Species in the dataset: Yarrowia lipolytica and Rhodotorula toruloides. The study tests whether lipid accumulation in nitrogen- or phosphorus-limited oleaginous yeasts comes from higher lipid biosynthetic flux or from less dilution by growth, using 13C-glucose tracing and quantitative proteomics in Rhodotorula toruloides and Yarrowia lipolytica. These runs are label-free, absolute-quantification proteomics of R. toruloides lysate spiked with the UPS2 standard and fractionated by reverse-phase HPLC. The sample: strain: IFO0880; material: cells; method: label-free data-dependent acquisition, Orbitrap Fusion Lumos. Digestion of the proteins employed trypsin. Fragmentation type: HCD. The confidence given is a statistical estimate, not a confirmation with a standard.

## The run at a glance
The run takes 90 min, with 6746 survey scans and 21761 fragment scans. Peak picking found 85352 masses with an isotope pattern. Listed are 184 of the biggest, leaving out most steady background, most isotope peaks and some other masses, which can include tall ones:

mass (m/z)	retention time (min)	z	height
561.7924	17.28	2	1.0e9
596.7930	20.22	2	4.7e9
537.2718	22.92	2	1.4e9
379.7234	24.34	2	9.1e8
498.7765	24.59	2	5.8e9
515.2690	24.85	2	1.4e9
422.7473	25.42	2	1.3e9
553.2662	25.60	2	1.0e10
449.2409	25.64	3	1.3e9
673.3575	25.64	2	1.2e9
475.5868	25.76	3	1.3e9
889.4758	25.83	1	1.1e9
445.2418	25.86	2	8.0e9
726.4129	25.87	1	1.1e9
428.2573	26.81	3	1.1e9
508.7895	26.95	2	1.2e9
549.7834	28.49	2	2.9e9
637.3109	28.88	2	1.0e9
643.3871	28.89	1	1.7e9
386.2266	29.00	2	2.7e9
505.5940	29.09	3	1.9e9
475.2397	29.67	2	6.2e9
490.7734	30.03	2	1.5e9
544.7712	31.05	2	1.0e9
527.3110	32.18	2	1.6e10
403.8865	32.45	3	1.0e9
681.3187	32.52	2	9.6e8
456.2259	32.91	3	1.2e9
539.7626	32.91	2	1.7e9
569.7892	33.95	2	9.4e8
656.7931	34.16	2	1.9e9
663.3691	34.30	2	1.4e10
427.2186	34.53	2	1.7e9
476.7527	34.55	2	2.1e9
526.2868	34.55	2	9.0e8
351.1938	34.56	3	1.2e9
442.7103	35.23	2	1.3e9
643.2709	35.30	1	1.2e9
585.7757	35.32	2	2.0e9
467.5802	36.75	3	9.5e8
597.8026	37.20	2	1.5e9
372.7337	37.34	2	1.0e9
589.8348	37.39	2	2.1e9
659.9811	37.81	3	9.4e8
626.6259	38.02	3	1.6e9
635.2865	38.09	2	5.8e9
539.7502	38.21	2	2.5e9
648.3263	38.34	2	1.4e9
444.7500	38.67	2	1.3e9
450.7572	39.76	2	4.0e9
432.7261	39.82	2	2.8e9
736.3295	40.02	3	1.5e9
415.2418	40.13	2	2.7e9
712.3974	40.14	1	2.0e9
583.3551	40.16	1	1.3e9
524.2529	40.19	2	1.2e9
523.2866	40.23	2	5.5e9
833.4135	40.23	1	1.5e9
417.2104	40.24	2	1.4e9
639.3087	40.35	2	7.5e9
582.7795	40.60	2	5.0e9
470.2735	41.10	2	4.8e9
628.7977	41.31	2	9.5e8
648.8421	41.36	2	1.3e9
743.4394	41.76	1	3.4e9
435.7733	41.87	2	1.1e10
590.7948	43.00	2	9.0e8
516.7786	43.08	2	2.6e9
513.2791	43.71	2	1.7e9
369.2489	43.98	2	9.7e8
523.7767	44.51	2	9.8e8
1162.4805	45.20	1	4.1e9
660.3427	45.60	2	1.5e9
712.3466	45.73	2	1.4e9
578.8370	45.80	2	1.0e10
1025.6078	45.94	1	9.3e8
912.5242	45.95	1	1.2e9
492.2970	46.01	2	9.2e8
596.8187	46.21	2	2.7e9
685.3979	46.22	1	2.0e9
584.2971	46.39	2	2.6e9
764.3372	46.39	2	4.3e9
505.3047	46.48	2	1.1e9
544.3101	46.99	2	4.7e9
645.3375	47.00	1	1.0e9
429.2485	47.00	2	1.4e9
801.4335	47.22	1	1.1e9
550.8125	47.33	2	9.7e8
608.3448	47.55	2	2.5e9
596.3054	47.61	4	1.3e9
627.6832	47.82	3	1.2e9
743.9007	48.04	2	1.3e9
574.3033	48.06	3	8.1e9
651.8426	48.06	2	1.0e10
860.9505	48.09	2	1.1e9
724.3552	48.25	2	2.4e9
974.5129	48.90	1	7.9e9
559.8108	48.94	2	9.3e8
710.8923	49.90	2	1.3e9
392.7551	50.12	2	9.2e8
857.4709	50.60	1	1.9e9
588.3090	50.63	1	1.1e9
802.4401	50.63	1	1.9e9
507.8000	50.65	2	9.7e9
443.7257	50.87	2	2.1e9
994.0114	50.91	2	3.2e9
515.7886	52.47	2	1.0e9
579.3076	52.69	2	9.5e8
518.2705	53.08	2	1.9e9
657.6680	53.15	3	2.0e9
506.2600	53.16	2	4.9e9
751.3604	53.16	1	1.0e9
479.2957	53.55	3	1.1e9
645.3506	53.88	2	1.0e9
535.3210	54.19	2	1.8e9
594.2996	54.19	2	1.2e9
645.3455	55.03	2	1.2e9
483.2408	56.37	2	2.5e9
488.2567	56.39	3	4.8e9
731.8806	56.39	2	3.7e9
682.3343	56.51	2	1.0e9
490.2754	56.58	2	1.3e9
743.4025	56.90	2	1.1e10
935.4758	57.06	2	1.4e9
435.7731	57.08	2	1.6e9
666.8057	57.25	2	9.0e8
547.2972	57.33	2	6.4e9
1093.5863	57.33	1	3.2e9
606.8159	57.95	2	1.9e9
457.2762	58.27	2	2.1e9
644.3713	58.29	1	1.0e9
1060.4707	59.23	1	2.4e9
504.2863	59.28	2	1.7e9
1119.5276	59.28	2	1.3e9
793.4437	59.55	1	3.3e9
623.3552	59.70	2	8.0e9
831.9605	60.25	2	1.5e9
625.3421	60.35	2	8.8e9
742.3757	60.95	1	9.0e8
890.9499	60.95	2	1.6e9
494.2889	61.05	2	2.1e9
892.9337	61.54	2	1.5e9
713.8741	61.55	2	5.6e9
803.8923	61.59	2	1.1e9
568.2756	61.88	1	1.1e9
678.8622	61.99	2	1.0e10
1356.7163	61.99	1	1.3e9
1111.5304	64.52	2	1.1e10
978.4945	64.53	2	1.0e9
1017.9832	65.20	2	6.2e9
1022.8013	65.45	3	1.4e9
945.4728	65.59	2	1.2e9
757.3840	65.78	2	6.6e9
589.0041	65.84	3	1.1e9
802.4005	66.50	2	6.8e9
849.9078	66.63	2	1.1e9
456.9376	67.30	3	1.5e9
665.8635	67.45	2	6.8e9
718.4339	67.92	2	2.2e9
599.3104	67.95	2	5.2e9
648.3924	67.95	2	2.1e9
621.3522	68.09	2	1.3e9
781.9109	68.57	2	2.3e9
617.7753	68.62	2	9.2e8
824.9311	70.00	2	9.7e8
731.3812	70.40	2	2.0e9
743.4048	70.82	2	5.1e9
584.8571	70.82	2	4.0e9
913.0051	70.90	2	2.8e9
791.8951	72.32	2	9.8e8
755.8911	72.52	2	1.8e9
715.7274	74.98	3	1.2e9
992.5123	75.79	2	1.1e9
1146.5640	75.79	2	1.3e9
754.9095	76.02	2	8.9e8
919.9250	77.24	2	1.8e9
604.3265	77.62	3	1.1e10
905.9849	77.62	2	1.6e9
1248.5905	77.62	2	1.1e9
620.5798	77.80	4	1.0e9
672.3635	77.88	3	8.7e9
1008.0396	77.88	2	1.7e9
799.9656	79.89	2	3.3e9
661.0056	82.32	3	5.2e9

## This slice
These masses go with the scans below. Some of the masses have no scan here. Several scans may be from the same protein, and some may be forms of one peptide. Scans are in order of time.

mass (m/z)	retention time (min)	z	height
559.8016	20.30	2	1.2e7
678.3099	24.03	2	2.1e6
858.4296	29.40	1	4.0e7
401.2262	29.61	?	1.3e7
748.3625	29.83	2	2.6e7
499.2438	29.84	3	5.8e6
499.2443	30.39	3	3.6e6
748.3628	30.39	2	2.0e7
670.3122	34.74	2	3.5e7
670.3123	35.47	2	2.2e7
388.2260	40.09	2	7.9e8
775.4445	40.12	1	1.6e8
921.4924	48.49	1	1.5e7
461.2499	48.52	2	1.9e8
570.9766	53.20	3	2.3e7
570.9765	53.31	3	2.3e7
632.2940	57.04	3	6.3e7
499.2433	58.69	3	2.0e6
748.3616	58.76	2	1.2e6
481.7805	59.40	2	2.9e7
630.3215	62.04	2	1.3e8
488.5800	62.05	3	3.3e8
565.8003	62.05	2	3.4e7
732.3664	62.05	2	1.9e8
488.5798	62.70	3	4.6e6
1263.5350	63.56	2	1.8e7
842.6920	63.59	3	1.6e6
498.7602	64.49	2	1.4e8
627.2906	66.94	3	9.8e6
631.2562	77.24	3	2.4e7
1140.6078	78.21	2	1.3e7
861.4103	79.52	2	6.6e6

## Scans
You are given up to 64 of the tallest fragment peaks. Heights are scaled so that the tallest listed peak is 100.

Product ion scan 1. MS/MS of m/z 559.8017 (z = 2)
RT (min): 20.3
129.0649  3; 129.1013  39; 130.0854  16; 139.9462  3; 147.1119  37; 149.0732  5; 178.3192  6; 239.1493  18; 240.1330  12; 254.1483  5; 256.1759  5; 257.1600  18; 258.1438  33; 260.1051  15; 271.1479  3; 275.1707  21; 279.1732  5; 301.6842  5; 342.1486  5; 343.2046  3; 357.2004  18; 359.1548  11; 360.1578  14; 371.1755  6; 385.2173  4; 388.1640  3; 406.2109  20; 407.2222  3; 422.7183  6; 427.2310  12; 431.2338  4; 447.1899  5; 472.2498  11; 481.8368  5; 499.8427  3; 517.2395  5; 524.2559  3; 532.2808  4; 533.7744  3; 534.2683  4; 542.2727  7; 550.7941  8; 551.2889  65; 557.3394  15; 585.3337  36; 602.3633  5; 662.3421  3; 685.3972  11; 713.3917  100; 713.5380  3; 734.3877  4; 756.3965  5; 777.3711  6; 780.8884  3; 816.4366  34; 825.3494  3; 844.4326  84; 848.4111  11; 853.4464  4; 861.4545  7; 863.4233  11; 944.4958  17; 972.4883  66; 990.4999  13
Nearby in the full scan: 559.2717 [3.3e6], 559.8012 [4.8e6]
Ions assigned: y1 at 147.1119, y2 at 275.1707, y3 at 406.2109, y4 at 534.2683, y6 at 734.3877, y7 at 863.4233, b2 at 256.1759, b3 at 385.2173, b4 at 472.2498, b5 at 585.3337, b6 at 713.3917, b6^2 at 357.2004, b7 at 844.4326, b7^2 at 422.7183, b8 at 972.4883, y1-H2O at 129.1013, y1-NH3 at 130.0854, y2-H2O at 257.1600, y2-NH3 at 258.1438, y4-NH3 at 517.2395, b2-NH3 at 239.1493, a5 at 557.3394, a6 at 685.3972, a7 at 816.4366, a8 at 944.4958, p-H2O^2 at 550.7941, p-NH3^2 at 551.2889, int QM at 260.1051, int QMQ at 388.1640
Interpretation: VRESIQMQK (99%)

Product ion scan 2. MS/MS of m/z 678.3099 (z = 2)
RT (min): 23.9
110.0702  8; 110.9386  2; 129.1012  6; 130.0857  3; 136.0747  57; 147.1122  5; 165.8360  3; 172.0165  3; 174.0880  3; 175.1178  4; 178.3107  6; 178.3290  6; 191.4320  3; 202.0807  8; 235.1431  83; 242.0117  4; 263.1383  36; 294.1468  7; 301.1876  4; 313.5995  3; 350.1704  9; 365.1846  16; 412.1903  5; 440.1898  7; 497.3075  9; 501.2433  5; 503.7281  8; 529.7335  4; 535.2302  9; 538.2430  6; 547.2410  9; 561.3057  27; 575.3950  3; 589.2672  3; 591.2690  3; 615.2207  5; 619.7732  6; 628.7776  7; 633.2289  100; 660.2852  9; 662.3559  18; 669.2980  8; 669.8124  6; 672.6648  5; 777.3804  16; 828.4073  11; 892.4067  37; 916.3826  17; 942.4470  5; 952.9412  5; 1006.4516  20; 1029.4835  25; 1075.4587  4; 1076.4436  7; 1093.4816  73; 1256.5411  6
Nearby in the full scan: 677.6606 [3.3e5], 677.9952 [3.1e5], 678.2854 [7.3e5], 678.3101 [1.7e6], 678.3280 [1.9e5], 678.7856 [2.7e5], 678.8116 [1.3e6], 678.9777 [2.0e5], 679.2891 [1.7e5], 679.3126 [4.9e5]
Ions assigned: y1 at 147.1122, y2 at 294.1468, y3 at 365.1846, y5 at 561.3057, y6 at 662.3559, y7 at 777.3804, y8 at 892.4067, y9 at 1006.4516, y9^2 at 503.7281, y10 at 1093.4816, y10^2 at 547.2410, y11 at 1256.5411, y11^2 at 628.7776, b2 at 263.1383, b3 at 350.1704, y1-H2O at 129.1012, y1-NH3 at 130.0857, y3-CH4SO at 301.1876, y5-CH4SO at 497.3075, y8-CH4SO at 828.4073, y9-CH4SO at 942.4470, y10-CH4SO at 1029.4835, y10-H2O^2 at 538.2430, y11-H2O^2 at 619.7732, a2 at 235.1431, p-H2O^2 at 669.2980, int SN-CO at 174.0880, int SN at 202.0807, Y immonium at 136.0747
Interpretation: VYSNN[Deamidated]DTPVAM[Oxidation]K (98%)

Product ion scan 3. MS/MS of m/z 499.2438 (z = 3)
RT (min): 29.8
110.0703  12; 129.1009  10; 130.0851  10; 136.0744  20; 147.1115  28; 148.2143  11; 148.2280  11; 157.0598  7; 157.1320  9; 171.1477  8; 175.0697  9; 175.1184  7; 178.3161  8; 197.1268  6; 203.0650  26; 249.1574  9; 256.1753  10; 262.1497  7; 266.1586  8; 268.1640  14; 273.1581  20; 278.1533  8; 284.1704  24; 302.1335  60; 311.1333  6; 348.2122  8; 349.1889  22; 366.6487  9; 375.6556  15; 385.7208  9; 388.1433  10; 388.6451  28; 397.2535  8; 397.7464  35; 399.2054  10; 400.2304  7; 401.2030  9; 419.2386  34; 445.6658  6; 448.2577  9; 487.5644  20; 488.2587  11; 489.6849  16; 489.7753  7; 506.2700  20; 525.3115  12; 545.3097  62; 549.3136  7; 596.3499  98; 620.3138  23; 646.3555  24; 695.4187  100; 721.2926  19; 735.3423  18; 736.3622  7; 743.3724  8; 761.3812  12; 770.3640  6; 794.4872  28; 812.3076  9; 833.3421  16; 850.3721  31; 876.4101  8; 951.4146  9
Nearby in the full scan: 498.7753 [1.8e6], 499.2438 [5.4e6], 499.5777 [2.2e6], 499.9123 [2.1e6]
Ions assigned: y1 at 147.1115, y2 at 278.1533, y3 at 349.1889, y4 at 448.2577, y5 at 545.3097, y5^2 at 273.1581, y6 at 646.3555, y7 at 761.3812, y8 at 876.4101, b2 at 256.1753, b3 at 419.2386, b4 at 506.2700, b5 at 620.3138, b6 at 735.3423, b7 at 850.3721, b8 at 951.4146, y1-H2O at 129.1009, y1-NH3 at 130.0851, y7-H2O at 743.3724, b4-H2O at 488.2587, b7-NH3 at 833.3421, int PVA at 268.1640, int PVAM at 399.2054, Y immonium at 136.0744
Interpretation: RVYSNN[Deamidated]DTPVAMK (99%)

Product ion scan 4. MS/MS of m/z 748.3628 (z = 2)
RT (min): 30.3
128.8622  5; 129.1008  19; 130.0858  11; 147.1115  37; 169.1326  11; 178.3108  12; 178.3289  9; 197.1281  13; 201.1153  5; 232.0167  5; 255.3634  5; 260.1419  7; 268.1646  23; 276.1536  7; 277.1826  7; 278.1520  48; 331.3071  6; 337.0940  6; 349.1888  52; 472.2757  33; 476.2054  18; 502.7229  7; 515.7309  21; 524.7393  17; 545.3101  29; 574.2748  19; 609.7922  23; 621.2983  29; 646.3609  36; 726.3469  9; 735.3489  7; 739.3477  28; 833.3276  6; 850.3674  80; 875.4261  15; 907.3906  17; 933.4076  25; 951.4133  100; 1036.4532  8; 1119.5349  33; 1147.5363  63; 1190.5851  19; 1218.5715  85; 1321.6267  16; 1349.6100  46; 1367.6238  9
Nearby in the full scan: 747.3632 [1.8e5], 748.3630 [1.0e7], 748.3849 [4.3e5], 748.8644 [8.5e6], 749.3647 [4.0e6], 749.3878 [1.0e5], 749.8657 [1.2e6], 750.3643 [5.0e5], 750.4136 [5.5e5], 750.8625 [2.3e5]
Same neutral mass as scan 3, at another charge. A modification may sit on another residue here, which would move the fragments between the two sites. Shared peaks include that scan's b6, b7, b8, y1, y2, y3, y5 and y6.
Ions assigned: y1 at 147.1115, y2 at 278.1520, y3 at 349.1888, y5 at 545.3101, y6 at 646.3609, y8 at 875.4261, b5 at 621.2983, b6 at 735.3489, b7 at 850.3674, b8 at 951.4133, b8^2 at 476.2054, b9^2 at 524.7393, b10 at 1147.5363, b10^2 at 574.2748, b11 at 1218.5715, b11^2 at 609.7922, b12 at 1349.6100, y1-H2O at 129.1008, y1-NH3 at 130.0858, y2-H2O at 260.1419, b8-H2O at 933.4076, b9-H2O^2 at 515.7309, a10 at 1119.5349, p-H2O^2 at 739.3477, int PV-CO at 169.1326, int PV at 197.1281, int PVA at 268.1646
Interpretation: RVYSN[Deamidated]NDTPVAMK (98%)

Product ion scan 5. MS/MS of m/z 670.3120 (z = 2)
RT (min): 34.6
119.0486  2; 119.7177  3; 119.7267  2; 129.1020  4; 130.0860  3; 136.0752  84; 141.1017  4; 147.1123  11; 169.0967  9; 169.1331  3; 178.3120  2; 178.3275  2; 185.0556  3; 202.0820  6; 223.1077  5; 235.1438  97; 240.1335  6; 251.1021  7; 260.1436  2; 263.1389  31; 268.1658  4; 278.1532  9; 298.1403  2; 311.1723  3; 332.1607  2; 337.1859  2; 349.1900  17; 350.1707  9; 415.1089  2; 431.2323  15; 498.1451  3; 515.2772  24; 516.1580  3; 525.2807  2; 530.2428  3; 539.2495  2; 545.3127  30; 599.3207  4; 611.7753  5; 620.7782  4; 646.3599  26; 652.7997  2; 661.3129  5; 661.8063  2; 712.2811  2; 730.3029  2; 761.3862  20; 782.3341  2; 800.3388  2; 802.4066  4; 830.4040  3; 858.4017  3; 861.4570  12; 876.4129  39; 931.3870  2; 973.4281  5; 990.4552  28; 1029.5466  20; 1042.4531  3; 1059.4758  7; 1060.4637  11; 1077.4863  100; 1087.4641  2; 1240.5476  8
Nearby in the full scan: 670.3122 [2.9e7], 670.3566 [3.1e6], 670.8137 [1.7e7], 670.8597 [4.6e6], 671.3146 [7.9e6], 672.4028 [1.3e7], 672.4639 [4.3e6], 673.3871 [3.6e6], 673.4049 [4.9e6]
Compared with scan 2, this peptide measures about 16.00 Da lighter. The peaks in common include that scan's b2, b3 and y1. Shifted by that mass: scan 2's y2 to 278.1532, y3 to 349.1900, y5 to 545.3127, y6 to 646.3599, y7 to 761.3862.
Ions assigned: y1 at 147.1123, y2 at 278.1532, y3 at 349.1900, y5 at 545.3127, y6 at 646.3599, y7 at 761.3862, y8 at 876.4129, y9 at 990.4552, y10 at 1077.4863, y10^2 at 539.2495, y11 at 1240.5476, y11^2 at 620.7782, b2 at 263.1389, b3 at 350.1707, y1-H2O at 129.1020, y1-NH3 at 130.0860, y2-H2O at 260.1436, y4-NH3 at 431.2323, y8-H2O at 858.4017, y10-H2O at 1059.4758, y10-NH3 at 1060.4637, y10-H2O^2 at 530.2428, y11-H2O^2 at 611.7753, b3-H2O at 332.1607, b9-H2O at 973.4281, a2 at 235.1438, p-H2O^2 at 661.3129, p-NH3^2 at 661.8063, int SN at 202.0820, int YS-CO at 223.1077, int YS at 251.1021, int PVA at 268.1658, Y immonium at 136.0752
Interpretation: VYSNN[Deamidated]DTPVAMK (98%)

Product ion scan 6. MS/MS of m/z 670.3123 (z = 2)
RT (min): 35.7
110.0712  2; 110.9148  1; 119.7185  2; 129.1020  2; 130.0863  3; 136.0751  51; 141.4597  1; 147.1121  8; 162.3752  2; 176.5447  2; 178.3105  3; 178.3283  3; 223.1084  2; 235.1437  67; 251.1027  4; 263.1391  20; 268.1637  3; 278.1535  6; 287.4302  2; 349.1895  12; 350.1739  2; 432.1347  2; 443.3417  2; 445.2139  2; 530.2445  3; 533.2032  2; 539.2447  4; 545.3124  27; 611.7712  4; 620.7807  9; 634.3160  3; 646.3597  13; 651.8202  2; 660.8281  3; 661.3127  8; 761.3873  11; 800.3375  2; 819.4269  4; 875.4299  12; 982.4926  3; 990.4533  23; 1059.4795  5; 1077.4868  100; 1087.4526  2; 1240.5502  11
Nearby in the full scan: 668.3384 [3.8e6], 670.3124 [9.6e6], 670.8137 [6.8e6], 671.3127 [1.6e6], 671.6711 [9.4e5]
Same precursor as scan 5. A modification may sit on another residue here, which would move the fragments between the two sites. Recurring here: scan 5's y5, y6, y7, y9, y10, y10^2, y11 and y11^2.
Ions assigned: y1 at 147.1121, y2 at 278.1535, y3 at 349.1895, y5 at 545.3124, y6 at 646.3597, y7 at 761.3873, y8 at 875.4299, y9 at 990.4533, y10 at 1077.4868, y10^2 at 539.2447, y11 at 1240.5502, y11^2 at 620.7807, b2 at 263.1391, b3 at 350.1739, y1-H2O at 129.1020, y1-NH3 at 130.0863, y10-H2O at 1059.4795, y10-H2O^2 at 530.2445, y11-H2O^2 at 611.7712, a2 at 235.1437, p-H2O^2 at 661.3127, int YS-CO at 223.1084, int YS at 251.1027, int PVA at 268.1637, int SN[Deamidated]ND at 432.1347, Y immonium at 136.0751
Interpretation: VYSN[Deamidated]NDTPVAMK (98%)

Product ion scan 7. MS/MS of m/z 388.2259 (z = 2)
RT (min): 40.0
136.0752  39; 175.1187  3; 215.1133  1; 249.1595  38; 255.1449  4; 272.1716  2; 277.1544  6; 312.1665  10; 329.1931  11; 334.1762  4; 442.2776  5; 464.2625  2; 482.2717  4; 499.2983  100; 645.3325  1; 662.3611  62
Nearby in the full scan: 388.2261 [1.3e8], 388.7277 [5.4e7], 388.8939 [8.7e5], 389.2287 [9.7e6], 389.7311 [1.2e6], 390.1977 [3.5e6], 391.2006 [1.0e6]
Ions assigned: y1 at 175.1187, y2 at 272.1716, y3 at 329.1931, y4 at 442.2776, y5 at 499.2983, y6 at 662.3611, b2 at 277.1544, b3 at 334.1762, y2-NH3 at 255.1449, y3-NH3 at 312.1665, y5-NH3 at 482.2717, y6-NH3 at 645.3325, a2 at 249.1595, Y immonium at 136.0752
Interpretation: IYGIGPR (99%)

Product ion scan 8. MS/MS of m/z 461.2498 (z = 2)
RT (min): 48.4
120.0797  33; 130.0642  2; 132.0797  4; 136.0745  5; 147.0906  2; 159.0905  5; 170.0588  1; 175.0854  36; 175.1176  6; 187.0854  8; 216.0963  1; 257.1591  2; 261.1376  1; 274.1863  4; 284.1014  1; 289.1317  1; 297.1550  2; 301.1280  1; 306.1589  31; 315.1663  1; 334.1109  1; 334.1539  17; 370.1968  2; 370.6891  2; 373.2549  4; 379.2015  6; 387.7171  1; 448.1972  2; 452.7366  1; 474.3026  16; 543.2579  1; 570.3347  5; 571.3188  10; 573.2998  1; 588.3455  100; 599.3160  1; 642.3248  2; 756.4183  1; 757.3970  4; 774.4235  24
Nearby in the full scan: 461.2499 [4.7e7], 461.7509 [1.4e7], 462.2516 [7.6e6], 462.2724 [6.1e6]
Ions assigned: y1 at 175.1176, y2 at 274.1863, y3 at 373.2549, y4 at 474.3026, y5 at 588.3455, y6 at 774.4235, y6^2 at 387.7171, b2 at 334.1539, b3 at 448.1972, y2-NH3 at 257.1591, y5-H2O at 570.3347, y5-NH3 at 571.3188, y6-H2O at 756.4183, y6-NH3 at 757.3970, y6-NH3^2 at 379.2015, a2 at 306.1589, p-NH3^2 at 452.7366, int NT at 216.0963, int NTV-H2O at 297.1550, int WN at 301.1280, int NTV at 315.1663, F immonium at 120.0797, W immonium at 159.0905
Interpretation: FWNTVVR (99%)

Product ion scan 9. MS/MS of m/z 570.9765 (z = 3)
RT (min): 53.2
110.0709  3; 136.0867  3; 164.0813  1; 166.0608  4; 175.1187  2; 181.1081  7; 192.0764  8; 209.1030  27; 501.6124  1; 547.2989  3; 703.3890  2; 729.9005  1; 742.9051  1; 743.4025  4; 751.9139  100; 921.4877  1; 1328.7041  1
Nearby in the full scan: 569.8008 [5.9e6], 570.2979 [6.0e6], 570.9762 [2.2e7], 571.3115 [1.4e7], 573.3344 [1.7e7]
Ions assigned: y1 at 175.1187, y7 at 921.4877, y11^2 at 703.3890, y12^2 at 751.9139, y12^3 at 501.6124, y13^3 at 547.2989, b2 at 209.1030, y12-H2O^2 at 742.9051, y12-NH3^2 at 743.4025, a2 at 181.1081, H immonium at 110.0709
Interpretation: AHPNTLRFWNTVVR (90%)

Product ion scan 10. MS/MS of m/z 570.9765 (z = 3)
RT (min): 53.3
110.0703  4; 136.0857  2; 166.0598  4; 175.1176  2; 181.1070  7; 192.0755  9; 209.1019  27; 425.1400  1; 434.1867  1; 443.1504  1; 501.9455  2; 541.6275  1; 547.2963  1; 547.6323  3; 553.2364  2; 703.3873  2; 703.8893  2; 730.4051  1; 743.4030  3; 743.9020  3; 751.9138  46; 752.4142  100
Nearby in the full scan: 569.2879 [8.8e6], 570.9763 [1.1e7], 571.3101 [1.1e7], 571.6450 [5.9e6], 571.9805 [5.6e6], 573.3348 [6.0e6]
The same precursor as scan 9 and at about the same time. Shared peaks include that scan's b2, y1, y11^2, y12^2 and y13^3.
Ions assigned: y1 at 175.1176, y11^2 at 703.3873, y12^2 at 751.9138, y13^3 at 547.2963, b2 at 209.1019, y12-NH3^2 at 743.4030, a2 at 181.1070, H immonium at 110.0703, y11^2 M+1 at 703.8893, y12-NH3^2 M+1 at 743.9020
Interpretation: AHPNTLRFWNTVVR (60%)

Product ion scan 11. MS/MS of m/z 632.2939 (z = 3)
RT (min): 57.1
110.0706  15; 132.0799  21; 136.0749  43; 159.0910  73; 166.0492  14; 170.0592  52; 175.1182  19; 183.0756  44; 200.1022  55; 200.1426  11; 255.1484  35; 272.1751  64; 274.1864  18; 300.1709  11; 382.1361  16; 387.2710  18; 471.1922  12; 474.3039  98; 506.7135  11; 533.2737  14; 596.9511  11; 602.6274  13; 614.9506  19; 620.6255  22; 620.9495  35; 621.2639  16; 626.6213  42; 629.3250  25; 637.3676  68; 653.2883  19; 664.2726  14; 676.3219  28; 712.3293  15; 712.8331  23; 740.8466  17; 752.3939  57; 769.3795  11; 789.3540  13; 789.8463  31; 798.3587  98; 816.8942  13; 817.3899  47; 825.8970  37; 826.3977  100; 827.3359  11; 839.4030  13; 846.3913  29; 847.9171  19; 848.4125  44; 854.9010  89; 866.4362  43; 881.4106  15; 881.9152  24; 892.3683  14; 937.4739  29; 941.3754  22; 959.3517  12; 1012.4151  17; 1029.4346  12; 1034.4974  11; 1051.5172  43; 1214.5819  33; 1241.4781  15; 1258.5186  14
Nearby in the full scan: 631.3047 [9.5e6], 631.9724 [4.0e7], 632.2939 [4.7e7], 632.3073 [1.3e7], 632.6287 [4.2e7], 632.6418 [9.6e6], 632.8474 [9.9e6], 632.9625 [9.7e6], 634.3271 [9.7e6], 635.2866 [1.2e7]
Ions assigned: y1 at 175.1182, y2 at 274.1864, y3 at 387.2710, y4 at 474.3039, y5 at 637.3676, y6 at 752.3939, y7 at 866.4362, y8 at 937.4739, y9 at 1051.5172, y10 at 1214.5819, y11^2 at 676.3219, y12^2 at 740.8466, y13^2 at 798.3587, y14^2 at 854.9010, b2 at 300.1709, b8 at 1029.4346, b10 at 1258.5186, y9-NH3 at 1034.4974, y13-H2O^2 at 789.3540, y13-NH3^2 at 789.8463, y14-NH3^2 at 846.3913, b7-NH3 at 941.3754, b7-NH3^2 at 471.1922, b8-NH3 at 1012.4151, b8-NH3^2 at 506.7135, b10-NH3 at 1241.4781, a2 at 272.1751, p-NH3^3 at 626.6213, int DEH at 382.1361, H immonium at 110.0706, Y immonium at 136.0749, W immonium at 159.0910
Interpretation: WLDEHYNANDYSIVR (99%)

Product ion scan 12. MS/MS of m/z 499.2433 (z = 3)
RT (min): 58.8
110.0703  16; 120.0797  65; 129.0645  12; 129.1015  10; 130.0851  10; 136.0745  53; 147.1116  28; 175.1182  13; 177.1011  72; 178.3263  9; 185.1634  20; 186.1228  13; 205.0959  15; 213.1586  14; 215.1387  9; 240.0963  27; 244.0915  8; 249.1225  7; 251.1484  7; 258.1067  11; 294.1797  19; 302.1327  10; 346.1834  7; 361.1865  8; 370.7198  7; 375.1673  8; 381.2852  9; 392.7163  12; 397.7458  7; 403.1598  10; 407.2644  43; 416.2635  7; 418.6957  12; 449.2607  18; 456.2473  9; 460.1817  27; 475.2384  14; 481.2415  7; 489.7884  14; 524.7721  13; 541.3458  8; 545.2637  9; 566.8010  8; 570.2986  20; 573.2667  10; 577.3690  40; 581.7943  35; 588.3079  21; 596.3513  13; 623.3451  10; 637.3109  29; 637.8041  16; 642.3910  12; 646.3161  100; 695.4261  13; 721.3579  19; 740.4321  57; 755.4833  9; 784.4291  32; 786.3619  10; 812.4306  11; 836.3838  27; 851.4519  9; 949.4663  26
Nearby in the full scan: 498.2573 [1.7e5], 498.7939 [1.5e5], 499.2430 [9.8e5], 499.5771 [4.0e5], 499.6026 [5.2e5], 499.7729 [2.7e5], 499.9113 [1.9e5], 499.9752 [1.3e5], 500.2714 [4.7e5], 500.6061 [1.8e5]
Ions assigned: y1 at 147.1116, y5 at 721.3579, y5^2 at 361.1865, y6 at 836.3838, y6^2 at 418.6957, y7 at 949.4663, y7^2 at 475.2384, y8^2 at 524.7721, y9^2 at 581.7943, y10^2 at 646.3161, b2 at 205.0959, y1-H2O at 129.1015, y1-NH3 at 130.0851, y10-H2O^2 at 637.3109, y10-NH3^2 at 637.8041, a2 at 177.1011, F immonium at 120.0797
Interpretation: GFENVLDAEW[Dioxidation]RK (85%)

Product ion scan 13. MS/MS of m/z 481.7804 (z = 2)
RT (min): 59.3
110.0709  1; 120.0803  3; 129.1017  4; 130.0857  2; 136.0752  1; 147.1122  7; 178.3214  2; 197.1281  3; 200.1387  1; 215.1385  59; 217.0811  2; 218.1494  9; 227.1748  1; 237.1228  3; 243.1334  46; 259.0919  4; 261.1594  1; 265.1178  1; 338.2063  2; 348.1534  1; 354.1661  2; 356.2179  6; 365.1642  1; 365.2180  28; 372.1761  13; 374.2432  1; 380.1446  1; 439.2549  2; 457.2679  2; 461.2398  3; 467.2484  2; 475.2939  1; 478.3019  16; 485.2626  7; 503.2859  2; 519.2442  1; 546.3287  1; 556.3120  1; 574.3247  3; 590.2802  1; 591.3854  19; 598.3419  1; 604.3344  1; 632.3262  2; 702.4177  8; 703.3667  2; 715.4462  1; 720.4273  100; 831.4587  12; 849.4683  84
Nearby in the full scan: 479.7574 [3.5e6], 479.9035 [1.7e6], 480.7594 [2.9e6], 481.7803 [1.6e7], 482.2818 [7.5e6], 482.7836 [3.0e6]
Ions assigned: y1 at 147.1122, y2 at 218.1494, y3 at 365.2180, y4 at 478.3019, y5 at 591.3854, y6 at 720.4273, y7 at 849.4683, b2 at 243.1334, b3 at 372.1761, b4 at 485.2626, b5 at 598.3419, y1-H2O at 129.1017, y1-NH3 at 130.0857, y2-H2O at 200.1387, y6-H2O at 702.4177, y7-H2O at 831.4587, b3-H2O at 354.1661, b4-H2O at 467.2484, a2 at 215.1385, a4 at 457.2679, int LI at 227.1748, int EE at 259.0919, int IF at 261.1594, int ELI-H2O at 338.2063, int ELI at 356.2179, int LIF at 374.2432, int ELIF at 503.2859, F immonium at 120.0803
Interpretation: IEELIFAK (99%)

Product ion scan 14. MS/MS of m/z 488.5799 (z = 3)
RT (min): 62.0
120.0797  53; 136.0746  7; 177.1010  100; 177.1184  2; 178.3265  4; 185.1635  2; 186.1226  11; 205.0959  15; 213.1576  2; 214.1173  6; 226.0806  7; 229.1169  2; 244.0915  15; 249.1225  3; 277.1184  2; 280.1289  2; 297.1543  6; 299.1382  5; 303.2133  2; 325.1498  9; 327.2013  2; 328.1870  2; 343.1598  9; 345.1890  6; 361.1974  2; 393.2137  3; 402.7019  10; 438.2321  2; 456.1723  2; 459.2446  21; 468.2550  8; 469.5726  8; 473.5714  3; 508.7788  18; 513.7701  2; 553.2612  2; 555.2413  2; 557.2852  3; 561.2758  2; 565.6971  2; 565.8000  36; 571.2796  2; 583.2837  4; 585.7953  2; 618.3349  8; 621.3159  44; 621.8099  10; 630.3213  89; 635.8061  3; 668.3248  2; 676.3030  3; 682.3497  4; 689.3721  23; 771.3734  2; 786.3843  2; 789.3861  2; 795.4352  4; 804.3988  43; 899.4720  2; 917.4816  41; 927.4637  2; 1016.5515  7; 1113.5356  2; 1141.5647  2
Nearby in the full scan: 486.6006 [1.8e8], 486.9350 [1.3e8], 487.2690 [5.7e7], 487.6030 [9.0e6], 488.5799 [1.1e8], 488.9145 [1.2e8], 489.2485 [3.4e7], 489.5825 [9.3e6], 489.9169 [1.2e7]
Against scan 12, this peptide measures about 31.99 Da lighter. Recurring here: scan 12's b2. Shifted by that mass, divided by the ion's charge: that scan's y5 to 689.3721, y5^2 to 345.1890, y6 to 804.3988, y6^2 to 402.7019, y7 to 917.4816.
Ions assigned: y2 at 303.2133, y4 at 618.3349, y5 at 689.3721, y5^2 at 345.1890, y6 at 804.3988, y6^2 at 402.7019, y7 at 917.4816, y7^2 at 459.2446, y8 at 1016.5515, y8^2 at 508.7788, y9^2 at 565.8000, y10^2 at 630.3213, y11^3 at 469.5726, b2 at 205.0959, y6-H2O at 786.3843, y7-H2O at 899.4720, y9-NH3^2 at 557.2852, y10-H2O^2 at 621.3159, y10-NH3^2 at 621.8099, a2 at 177.1010, int VL-CO at 185.1635, int NV-CO at 186.1226, int VL at 213.1576, int NV at 214.1173, int EN-H2O at 226.0806, int LD at 229.1169, int EN at 244.0915, int FE-CO at 249.1225, int FE at 277.1184, int ENV-H2O at 325.1498, int NVL at 327.2013, int VLD at 328.1870, int ENV at 343.1598, F immonium at 120.0797
Interpretation: GFENVLDAEWRK (99%)
Looks chimeric with: YYEVILVDPSHK, charge 3, m/z 488.26; its peaks: b3 at 456.1723, y4 at 468.2550, b4 at 555.2413, y5 at 583.2837, b5 at 668.3248, y6 at 682.3497, y7 at 795.4352

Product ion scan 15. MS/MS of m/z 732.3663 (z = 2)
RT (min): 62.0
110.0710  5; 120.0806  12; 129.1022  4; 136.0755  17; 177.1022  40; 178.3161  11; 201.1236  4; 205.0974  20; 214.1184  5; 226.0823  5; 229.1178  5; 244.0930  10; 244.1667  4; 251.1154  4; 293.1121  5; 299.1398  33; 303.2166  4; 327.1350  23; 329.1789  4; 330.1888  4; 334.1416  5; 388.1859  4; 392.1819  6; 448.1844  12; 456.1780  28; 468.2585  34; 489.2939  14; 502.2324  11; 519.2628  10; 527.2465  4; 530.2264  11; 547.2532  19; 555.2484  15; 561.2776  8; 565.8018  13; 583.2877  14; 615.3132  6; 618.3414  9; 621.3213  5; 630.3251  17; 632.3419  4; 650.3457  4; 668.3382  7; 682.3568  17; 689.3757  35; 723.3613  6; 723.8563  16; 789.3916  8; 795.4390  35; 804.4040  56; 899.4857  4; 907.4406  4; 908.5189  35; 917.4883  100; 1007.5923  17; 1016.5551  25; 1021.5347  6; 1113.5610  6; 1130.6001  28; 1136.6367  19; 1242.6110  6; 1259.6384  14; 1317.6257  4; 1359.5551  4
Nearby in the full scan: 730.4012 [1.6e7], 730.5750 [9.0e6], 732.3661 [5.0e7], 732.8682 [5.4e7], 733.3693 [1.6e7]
The same neutral mass as scan 14, at another charge and at about the same time. Recurring here: scan 14's y2, y4, y5, y6, y7, y8, y9^2 and y10^2.
Ions assigned: y2 at 303.2166, y3 at 489.2939, y4 at 618.3414, y5 at 689.3757, y6 at 804.4040, y7 at 917.4883, y8 at 1016.5551, y9 at 1130.6001, y9^2 at 565.8018, y10 at 1259.6384, y10^2 at 630.3251, b2 at 205.0974, b3 at 334.1416, b4 at 448.1844, b5 at 547.2532, b11 at 1317.6257, y1-H2O at 129.1022, y10-NH3 at 1242.6110, y10-H2O^2 at 621.3213, b5-NH3 at 530.2264, a2 at 177.1022, p-H2O^2 at 723.3613, p-NH3^2 at 723.8563, int LD-CO at 201.1236, int NV at 214.1184, int EN-H2O at 226.0823, int LD at 229.1178, int EN at 244.0930, F immonium at 120.0806
Interpretation: GFENVLDAEWRK (99%)

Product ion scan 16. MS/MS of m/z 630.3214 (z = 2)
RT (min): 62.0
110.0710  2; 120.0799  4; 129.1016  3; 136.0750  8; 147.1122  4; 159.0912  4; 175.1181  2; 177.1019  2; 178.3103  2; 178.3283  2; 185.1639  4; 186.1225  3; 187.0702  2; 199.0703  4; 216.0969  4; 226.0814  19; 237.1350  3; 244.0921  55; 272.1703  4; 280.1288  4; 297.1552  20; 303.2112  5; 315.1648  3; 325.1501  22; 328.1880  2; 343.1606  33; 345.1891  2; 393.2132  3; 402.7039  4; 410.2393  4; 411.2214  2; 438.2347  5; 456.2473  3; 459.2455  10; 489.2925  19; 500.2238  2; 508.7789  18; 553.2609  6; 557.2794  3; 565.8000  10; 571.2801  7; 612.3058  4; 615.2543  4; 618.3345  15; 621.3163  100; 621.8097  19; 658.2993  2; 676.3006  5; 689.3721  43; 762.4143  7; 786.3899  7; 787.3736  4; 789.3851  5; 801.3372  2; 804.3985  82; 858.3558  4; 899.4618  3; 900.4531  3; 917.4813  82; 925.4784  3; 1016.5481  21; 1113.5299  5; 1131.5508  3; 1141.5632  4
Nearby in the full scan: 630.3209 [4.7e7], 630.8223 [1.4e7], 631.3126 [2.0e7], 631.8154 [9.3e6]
Against scan 14, the neutral mass is about 204.09 Da lighter. The two peak together, so the shorter may have broken off the longer in the ion source. The peaks in common include that scan's y5^2, y6, y6^2, y7, y7^2, y8, y8^2 and y9^2.
Ions assigned: y1 at 147.1122, y2 at 303.2112, y3 at 489.2925, y4 at 618.3345, y5 at 689.3721, y5^2 at 345.1891, y6 at 804.3985, y6^2 at 402.7039, y7 at 917.4813, y7^2 at 459.2455, y8 at 1016.5481, y8^2 at 508.7789, y9^2 at 565.8000, b2 at 244.0921, b3 at 343.1606, b4 at 456.2473, b9 at 1113.5299, y1-H2O at 129.1016, y6-H2O at 786.3899, y6-NH3 at 787.3736, y7-NH3 at 900.4531, b2-H2O at 226.0814, b3-H2O at 325.1501, b4-H2O at 438.2347, b5-H2O at 553.2609, a2 at 216.0969, a3 at 315.1648, p-H2O^2 at 621.3163, p-NH3^2 at 621.8097, int DA at 187.0702, int VLD at 328.1880, W immonium at 159.0912
Interpretation: ENVLDAEWRK (99%)

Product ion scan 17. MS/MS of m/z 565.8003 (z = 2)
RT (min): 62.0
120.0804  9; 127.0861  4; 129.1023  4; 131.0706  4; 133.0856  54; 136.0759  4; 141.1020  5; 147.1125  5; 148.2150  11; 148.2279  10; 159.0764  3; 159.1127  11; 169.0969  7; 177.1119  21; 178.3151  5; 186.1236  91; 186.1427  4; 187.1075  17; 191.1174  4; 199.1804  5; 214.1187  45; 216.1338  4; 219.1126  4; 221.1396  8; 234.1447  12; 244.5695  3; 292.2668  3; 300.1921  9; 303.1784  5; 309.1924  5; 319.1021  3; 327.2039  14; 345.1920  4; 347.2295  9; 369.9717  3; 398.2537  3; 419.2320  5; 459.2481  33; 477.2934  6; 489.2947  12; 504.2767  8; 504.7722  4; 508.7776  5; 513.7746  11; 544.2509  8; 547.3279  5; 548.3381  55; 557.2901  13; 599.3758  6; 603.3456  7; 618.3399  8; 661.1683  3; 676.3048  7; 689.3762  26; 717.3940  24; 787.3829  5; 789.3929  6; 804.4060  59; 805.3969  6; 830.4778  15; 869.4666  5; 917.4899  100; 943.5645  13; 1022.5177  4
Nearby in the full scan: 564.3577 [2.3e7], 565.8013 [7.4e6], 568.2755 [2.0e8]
Compared with scan 16, this peptide measures about 129.04 Da lighter. The two peak together, so the shorter may have broken off the longer in the ion source. The peaks in common include that scan's y3, y4, y5, y5^2, y6, y7, y7^2 and y8^2. Moved by the same mass: scan 16's b3 to 214.1187 (b2 here), b4 to 327.2039 (b3 here).
Ions assigned: y1 at 147.1125, y3 at 489.2947, y4 at 618.3399, y5 at 689.3762, y5^2 at 345.1920, y6 at 804.4060, y7 at 917.4899, y7^2 at 459.2481, y8^2 at 508.7776, b2 at 214.1187, b3 at 327.2039, y1-H2O at 129.1023, y6-NH3 at 787.3829, b3-H2O at 309.1924, a2 at 186.1236, p-NH3^2 at 557.2901
Interpretation: NVLDAEWRK (99%)

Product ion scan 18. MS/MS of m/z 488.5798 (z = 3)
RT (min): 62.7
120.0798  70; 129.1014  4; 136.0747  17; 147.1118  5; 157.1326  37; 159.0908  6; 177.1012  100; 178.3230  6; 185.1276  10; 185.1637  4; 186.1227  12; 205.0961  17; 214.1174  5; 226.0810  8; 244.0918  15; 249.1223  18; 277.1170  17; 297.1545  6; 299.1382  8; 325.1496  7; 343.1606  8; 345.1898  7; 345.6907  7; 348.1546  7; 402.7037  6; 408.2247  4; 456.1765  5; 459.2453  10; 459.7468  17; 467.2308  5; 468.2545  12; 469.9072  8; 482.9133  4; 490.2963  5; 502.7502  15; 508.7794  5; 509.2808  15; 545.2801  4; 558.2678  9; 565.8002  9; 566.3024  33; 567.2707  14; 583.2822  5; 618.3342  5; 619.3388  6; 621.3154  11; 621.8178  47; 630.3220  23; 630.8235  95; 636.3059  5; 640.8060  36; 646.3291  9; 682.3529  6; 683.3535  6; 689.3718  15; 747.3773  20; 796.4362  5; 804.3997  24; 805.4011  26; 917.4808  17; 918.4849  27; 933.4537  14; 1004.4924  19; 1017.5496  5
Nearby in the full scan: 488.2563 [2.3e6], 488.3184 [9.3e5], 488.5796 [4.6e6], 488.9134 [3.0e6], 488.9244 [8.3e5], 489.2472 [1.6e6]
Same precursor as scan 14. Recurring here: that scan's y5^2, y6, y6^2, y7, y7^2, y8^2, y9^2 and y10^2.
Ions assigned: y1 at 147.1118, y4 at 618.3342, y5 at 689.3718, y5^2 at 345.1898, y6 at 804.3997, y6^2 at 402.7037, y7 at 917.4808, y7^2 at 459.2453, y8^2 at 508.7794, y9^2 at 565.8002, y10^2 at 630.3220, b2 at 205.0961, y1-H2O at 129.1014, y10-H2O^2 at 621.3154, a2 at 177.1012, int ENV-H2O at 325.1496, int ENV at 343.1606, F immonium at 120.0798, W immonium at 159.0908
Interpretation: GFENVLDAEWRK (99%)
Looks chimeric with: YYEVILVDPSHK, charge 3, m/z 488.26; its peaks: b3 at 456.1765, y4 at 468.2545, y5 at 583.2822, y6 at 682.3529

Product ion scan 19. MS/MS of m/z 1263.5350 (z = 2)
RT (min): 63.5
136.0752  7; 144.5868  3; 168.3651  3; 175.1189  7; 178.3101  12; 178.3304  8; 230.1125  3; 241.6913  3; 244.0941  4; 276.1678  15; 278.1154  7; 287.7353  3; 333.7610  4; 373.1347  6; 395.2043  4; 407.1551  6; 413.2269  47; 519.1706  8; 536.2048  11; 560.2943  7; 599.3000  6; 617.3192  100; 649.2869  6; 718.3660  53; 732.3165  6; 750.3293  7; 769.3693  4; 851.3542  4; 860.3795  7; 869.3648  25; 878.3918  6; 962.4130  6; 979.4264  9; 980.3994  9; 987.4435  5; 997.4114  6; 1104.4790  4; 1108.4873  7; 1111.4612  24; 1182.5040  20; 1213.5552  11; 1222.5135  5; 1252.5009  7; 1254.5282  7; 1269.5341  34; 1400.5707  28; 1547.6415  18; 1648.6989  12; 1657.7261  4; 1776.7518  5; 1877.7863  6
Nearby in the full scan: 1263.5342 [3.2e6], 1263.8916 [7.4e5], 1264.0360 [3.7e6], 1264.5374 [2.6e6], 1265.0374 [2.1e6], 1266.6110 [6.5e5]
Ions assigned: y1 at 175.1189, y2 at 276.1678, y3 at 413.2269, y4 at 560.2943, y5 at 617.3192, y6 at 718.3660, y7 at 869.3648, y8 at 997.4114, y9 at 1111.4612, y10 at 1182.5040, y11 at 1269.5341, y12 at 1400.5707, y13 at 1547.6415, y14 at 1648.6989, y15 at 1776.7518, y16 at 1877.7863, b2 at 278.1154, b3 at 407.1551, b4 at 536.2048, b5 at 649.2869, b6 at 750.3293, b7 at 878.3918, b8 at 979.4264, b14 at 1657.7261, y5-H2O at 599.3000, y7-H2O at 851.3542, y8-NH3 at 980.3994, y11-NH3 at 1252.5009, y17-NH3^2 at 987.4435, b4-NH3 at 519.1706, b6-H2O at 732.3165, b7-H2O at 860.3795, b8-NH3 at 962.4130, b9-H2O at 1108.4873, p-H2O^2 at 1254.5282, int TQ at 230.1125, int NE at 244.0941, int NEE at 373.1347, Y immonium at 136.0752
Interpretation: YNEELTQTFMSANQC[Trioxidation]TGFHTR (90%)

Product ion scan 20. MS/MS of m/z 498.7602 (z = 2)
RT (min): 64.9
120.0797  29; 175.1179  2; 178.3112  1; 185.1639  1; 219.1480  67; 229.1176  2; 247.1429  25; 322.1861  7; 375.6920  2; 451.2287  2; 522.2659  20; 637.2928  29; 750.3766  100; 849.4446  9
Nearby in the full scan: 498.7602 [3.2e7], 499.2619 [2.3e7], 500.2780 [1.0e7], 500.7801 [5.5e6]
Ions assigned: y1 at 175.1179, y2 at 322.1861, y3 at 451.2287, y4 at 522.2659, y5 at 637.2928, y6 at 750.3766, y6^2 at 375.6920, y7 at 849.4446, b2 at 247.1429, a2 at 219.1480, int LD at 229.1176, F immonium at 120.0797
Interpretation: FVLDAEFR (99%)

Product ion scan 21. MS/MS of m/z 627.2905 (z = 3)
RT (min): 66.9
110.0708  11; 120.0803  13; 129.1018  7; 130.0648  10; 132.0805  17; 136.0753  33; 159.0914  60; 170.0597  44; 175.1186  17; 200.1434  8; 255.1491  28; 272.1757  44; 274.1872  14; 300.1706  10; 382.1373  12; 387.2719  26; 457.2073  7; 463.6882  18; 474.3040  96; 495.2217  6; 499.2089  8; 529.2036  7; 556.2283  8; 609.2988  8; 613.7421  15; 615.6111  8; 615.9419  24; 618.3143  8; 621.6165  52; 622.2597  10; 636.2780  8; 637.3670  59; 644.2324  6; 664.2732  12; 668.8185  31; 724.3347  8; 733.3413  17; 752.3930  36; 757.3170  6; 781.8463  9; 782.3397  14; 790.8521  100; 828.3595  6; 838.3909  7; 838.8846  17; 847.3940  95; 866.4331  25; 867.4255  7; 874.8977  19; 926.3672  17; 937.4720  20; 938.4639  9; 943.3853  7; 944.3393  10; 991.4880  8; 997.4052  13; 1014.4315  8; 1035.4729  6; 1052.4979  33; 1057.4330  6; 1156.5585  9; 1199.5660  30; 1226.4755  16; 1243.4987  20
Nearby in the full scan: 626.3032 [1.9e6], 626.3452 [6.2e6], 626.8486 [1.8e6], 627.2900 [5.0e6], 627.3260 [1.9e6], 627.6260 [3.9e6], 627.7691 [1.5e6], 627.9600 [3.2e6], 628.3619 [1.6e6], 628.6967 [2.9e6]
Ions assigned: y1 at 175.1186, y2 at 274.1872, y3 at 387.2719, y4 at 474.3040, y5 at 637.3670, y6 at 752.3930, y7 at 866.4331, y8 at 937.4720, y9 at 1052.4979, y10 at 1199.5660, y11^2 at 668.8185, y12^2 at 733.3413, y13^2 at 790.8521, y14^2 at 847.3940, b2 at 300.1706, b6 at 828.3595, b7 at 943.3853, b8 at 1014.4315, b10 at 1243.4987, b10^2 at 622.2597, y9-NH3 at 1035.4729, y12-H2O^2 at 724.3347, y13-H2O^2 at 781.8463, y13-NH3^2 at 782.3397, y14-H2O^2 at 838.3909, y14-NH3^2 at 838.8846, b7-NH3 at 926.3672, b7-NH3^2 at 463.6882, b8-NH3 at 997.4052, b8-NH3^2 at 499.2089, b9-NH3^2 at 556.2283, b10-NH3 at 1226.4755, b10-NH3^2 at 613.7421, a2 at 272.1757, p-NH3^3 at 621.6165, int DEH at 382.1373, int LDEH at 495.2217, int DEHF at 529.2036, H immonium at 110.0708, F immonium at 120.0803, Y immonium at 136.0753, W immonium at 159.0914
Interpretation: WLDEHFN[Deamidated]ANDYSIVR (99%)

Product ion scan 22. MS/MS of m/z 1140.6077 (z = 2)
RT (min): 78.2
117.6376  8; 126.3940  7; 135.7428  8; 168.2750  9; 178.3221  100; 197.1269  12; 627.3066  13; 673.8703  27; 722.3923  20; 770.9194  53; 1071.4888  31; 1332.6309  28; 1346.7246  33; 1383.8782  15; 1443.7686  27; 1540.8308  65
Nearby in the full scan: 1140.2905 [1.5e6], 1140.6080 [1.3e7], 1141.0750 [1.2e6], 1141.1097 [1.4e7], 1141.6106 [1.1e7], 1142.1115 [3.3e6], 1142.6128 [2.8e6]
Ions assigned: y14 at 1346.7246, y14^2 at 673.8703, y15 at 1443.7686, y15^2 at 722.3923, y16 at 1540.8308, y16^2 at 770.9194
Interpretation: TAELPDLPPPPPLPTPGPSTSAK (60%)

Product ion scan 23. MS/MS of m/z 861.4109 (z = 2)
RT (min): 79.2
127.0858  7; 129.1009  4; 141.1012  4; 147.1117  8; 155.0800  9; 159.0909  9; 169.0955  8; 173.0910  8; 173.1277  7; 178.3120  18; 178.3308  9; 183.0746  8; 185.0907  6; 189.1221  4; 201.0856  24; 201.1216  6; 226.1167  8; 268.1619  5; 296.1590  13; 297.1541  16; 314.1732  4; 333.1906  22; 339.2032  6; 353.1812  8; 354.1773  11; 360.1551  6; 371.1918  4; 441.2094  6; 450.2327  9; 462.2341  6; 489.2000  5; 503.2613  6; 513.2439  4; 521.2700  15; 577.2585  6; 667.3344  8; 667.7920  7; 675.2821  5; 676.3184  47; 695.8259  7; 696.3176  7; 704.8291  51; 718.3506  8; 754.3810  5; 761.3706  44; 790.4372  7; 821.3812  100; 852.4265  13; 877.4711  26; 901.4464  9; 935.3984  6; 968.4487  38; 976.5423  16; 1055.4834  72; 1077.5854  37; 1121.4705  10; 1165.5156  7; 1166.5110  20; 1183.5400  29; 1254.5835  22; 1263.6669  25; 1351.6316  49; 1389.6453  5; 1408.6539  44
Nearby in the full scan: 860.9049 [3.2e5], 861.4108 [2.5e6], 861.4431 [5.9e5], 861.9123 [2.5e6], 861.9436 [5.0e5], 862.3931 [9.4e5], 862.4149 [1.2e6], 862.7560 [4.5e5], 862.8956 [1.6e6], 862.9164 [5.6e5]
Ions assigned: y1 at 147.1117, y2 at 333.1906, y3 at 462.2341, y4 at 577.2585, y6 at 821.3812, y7 at 968.4487, y8 at 1055.4834, y9 at 1183.5400, y10 at 1254.5835, y11 at 1351.6316, y11^2 at 676.3184, y12 at 1408.6539, y12^2 at 704.8291, y13^2 at 761.3706, b2 at 201.0856, b3 at 314.1732, b4 at 371.1918, b7 at 667.3344, b8 at 754.3810, b9 at 901.4464, b13 at 1389.6453, y1-H2O at 129.1009, y9-H2O at 1165.5156, y9-NH3 at 1166.5110, y12-H2O^2 at 695.8259, y12-NH3^2 at 696.3176, b2-H2O at 183.0746, b3-H2O at 296.1590, b4-H2O at 353.1812, b5-H2O at 450.2327, b6-H2O at 521.2700, a2 at 173.0910, int GP-CO at 127.0858, int PA-CO at 141.1012, int GP at 155.0800, int PA at 169.0955, int GPA at 226.1167, int PAQ at 297.1541, int ALGP at 339.2032, int GPAQ at 354.1773, int PFD at 360.1551, int PFDE at 489.2000, W immonium at 159.0909
Interpretation: EALGPAQSFPFDEWK (99%)

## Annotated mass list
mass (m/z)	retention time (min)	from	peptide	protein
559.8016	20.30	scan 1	VRESIQMQK	BY PROTMAP: gi|342319567|gb|EGU11514.1| Signal transducer [Rhodotorula glutinis ATCC 204091] (A0A0K3CF94)
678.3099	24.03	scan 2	VYSNN[Deamidated]DTPVAM[Oxidation]K	Elongation factor 1-gamma 1 (A0A0K3CL51)
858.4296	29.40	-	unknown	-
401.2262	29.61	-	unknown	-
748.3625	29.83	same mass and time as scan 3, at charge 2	RVYSNN[Deamidated]DTPVAMK	Elongation factor 1-gamma 1 (A0A0K3CL51)
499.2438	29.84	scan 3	RVYSNN[Deamidated]DTPVAMK	Elongation factor 1-gamma 1 (A0A0K3CL51)
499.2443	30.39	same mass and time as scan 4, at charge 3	RVYSN[Deamidated]NDTPVAMK	Elongation factor 1-gamma 1 (A0A0K3CL51)
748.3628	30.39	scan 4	RVYSN[Deamidated]NDTPVAMK	Elongation factor 1-gamma 1 (A0A0K3CL51)
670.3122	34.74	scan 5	VYSNN[Deamidated]DTPVAMK	Elongation factor 1-gamma 1 (A0A0K3CL51)
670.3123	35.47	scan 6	VYSN[Deamidated]NDTPVAMK	Elongation factor 1-gamma 1 (A0A0K3CL51)
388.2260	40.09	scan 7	IYGIGPR	Elongation factor 1-gamma 1 (A0A0K3CL51)
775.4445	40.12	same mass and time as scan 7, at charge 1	IYGIGPR	Elongation factor 1-gamma 1 (A0A0K3CL51)
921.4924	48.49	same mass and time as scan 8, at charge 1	FWNTVVR	Elongation factor 1-gamma 1 (A0A0K3CL51)
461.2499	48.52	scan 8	FWNTVVR	Elongation factor 1-gamma 1 (A0A0K3CL51)
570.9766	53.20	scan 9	AHPNTLRFWNTVVR	Elongation factor 1-gamma 1 (A0A0K3CL51)
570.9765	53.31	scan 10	AHPNTLRFWNTVVR (uncertain)	Elongation factor 1-gamma 1 (A0A0K3CL51), if the peptide is right
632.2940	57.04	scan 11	WLDEHYNANDYSIVR	a variant or close relative of Elongation factor 1-gamma 1 (A0A0K3CL51)
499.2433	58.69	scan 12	GFENVLDAEW[Dioxidation]RK	a variant or close relative of Elongation factor 1-gamma 1 (A0A0K3CL51)
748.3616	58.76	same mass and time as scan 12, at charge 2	GFENVLDAEW[Dioxidation]RK	a variant or close relative of Elongation factor 1-gamma 1 (A0A0K3CL51)
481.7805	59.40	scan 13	IEELIFAK	BY PROTMAP: gi|342319567|gb|EGU11514.1| Signal transducer [Rhodotorula glutinis ATCC 204091] (A0A0K3CF94)
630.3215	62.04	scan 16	ENVLDAEWRK	a variant or close relative of Elongation factor 1-gamma 1 (A0A0K3CL51)
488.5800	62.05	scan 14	GFENVLDAEWRK	a variant or close relative of Elongation factor 1-gamma 1 (A0A0K3CL51)
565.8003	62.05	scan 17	NVLDAEWRK	a variant or close relative of Elongation factor 1-gamma 1 (A0A0K3CL51)
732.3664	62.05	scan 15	GFENVLDAEWRK	a variant or close relative of Elongation factor 1-gamma 1 (A0A0K3CL51)
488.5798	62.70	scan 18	GFENVLDAEWRK	a variant or close relative of Elongation factor 1-gamma 1 (A0A0K3CL51)
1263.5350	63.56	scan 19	YNEELTQTFMSANQC[Trioxidation]TGFHTR	Elongation factor 1-gamma 1 (A0A0K3CL51)
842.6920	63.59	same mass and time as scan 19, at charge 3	YNEELTQTFMSANQC[Trioxidation]TGFHTR	Elongation factor 1-gamma 1 (A0A0K3CL51)
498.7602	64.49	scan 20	FVLDAEFR	Elongation factor 1-gamma 1 (A0A0K3CL51)
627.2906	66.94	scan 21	WLDEHFN[Deamidated]ANDYSIVR	Elongation factor 1-gamma 1 (A0A0K3CL51)
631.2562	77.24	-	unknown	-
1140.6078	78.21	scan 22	TAELPDLPPPPPLPTPGPSTSAK (uncertain)	BY PROTMAP: gi|342319567|gb|EGU11514.1| Signal transducer [Rhodotorula glutinis ATCC 204091] (A0A0K3CF94), if the peptide is right
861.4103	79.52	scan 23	EALGPAQSFPFDEWK	Elongation factor 1-gamma 1 (A0A0K3CL51)

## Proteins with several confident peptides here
- Scans 1 and 13: 2 peptides of BY PROTMAP: gi|342319567|gb|EGU11514.1| Signal transducer [Rhodotorula glutinis ATCC 204091] (FGENESH: predicted gene_6.25, A0A0K3CF94). These scans cover residues 736-743 and 1128-1136 of its 1758 residues. Scan 22 may belong here too.
- Scans 2, 3, 4, 5, 6, 7, 8, 9, 11, 12, 14, 15, 16, 17, 18, 19, 20, 21 and 23: 13 peptides of Elongation factor 1-gamma 1 (FGENESH: predicted gene_11.40, A0A0K3CL51) or of its close relatives. Scan 10 may belong here too.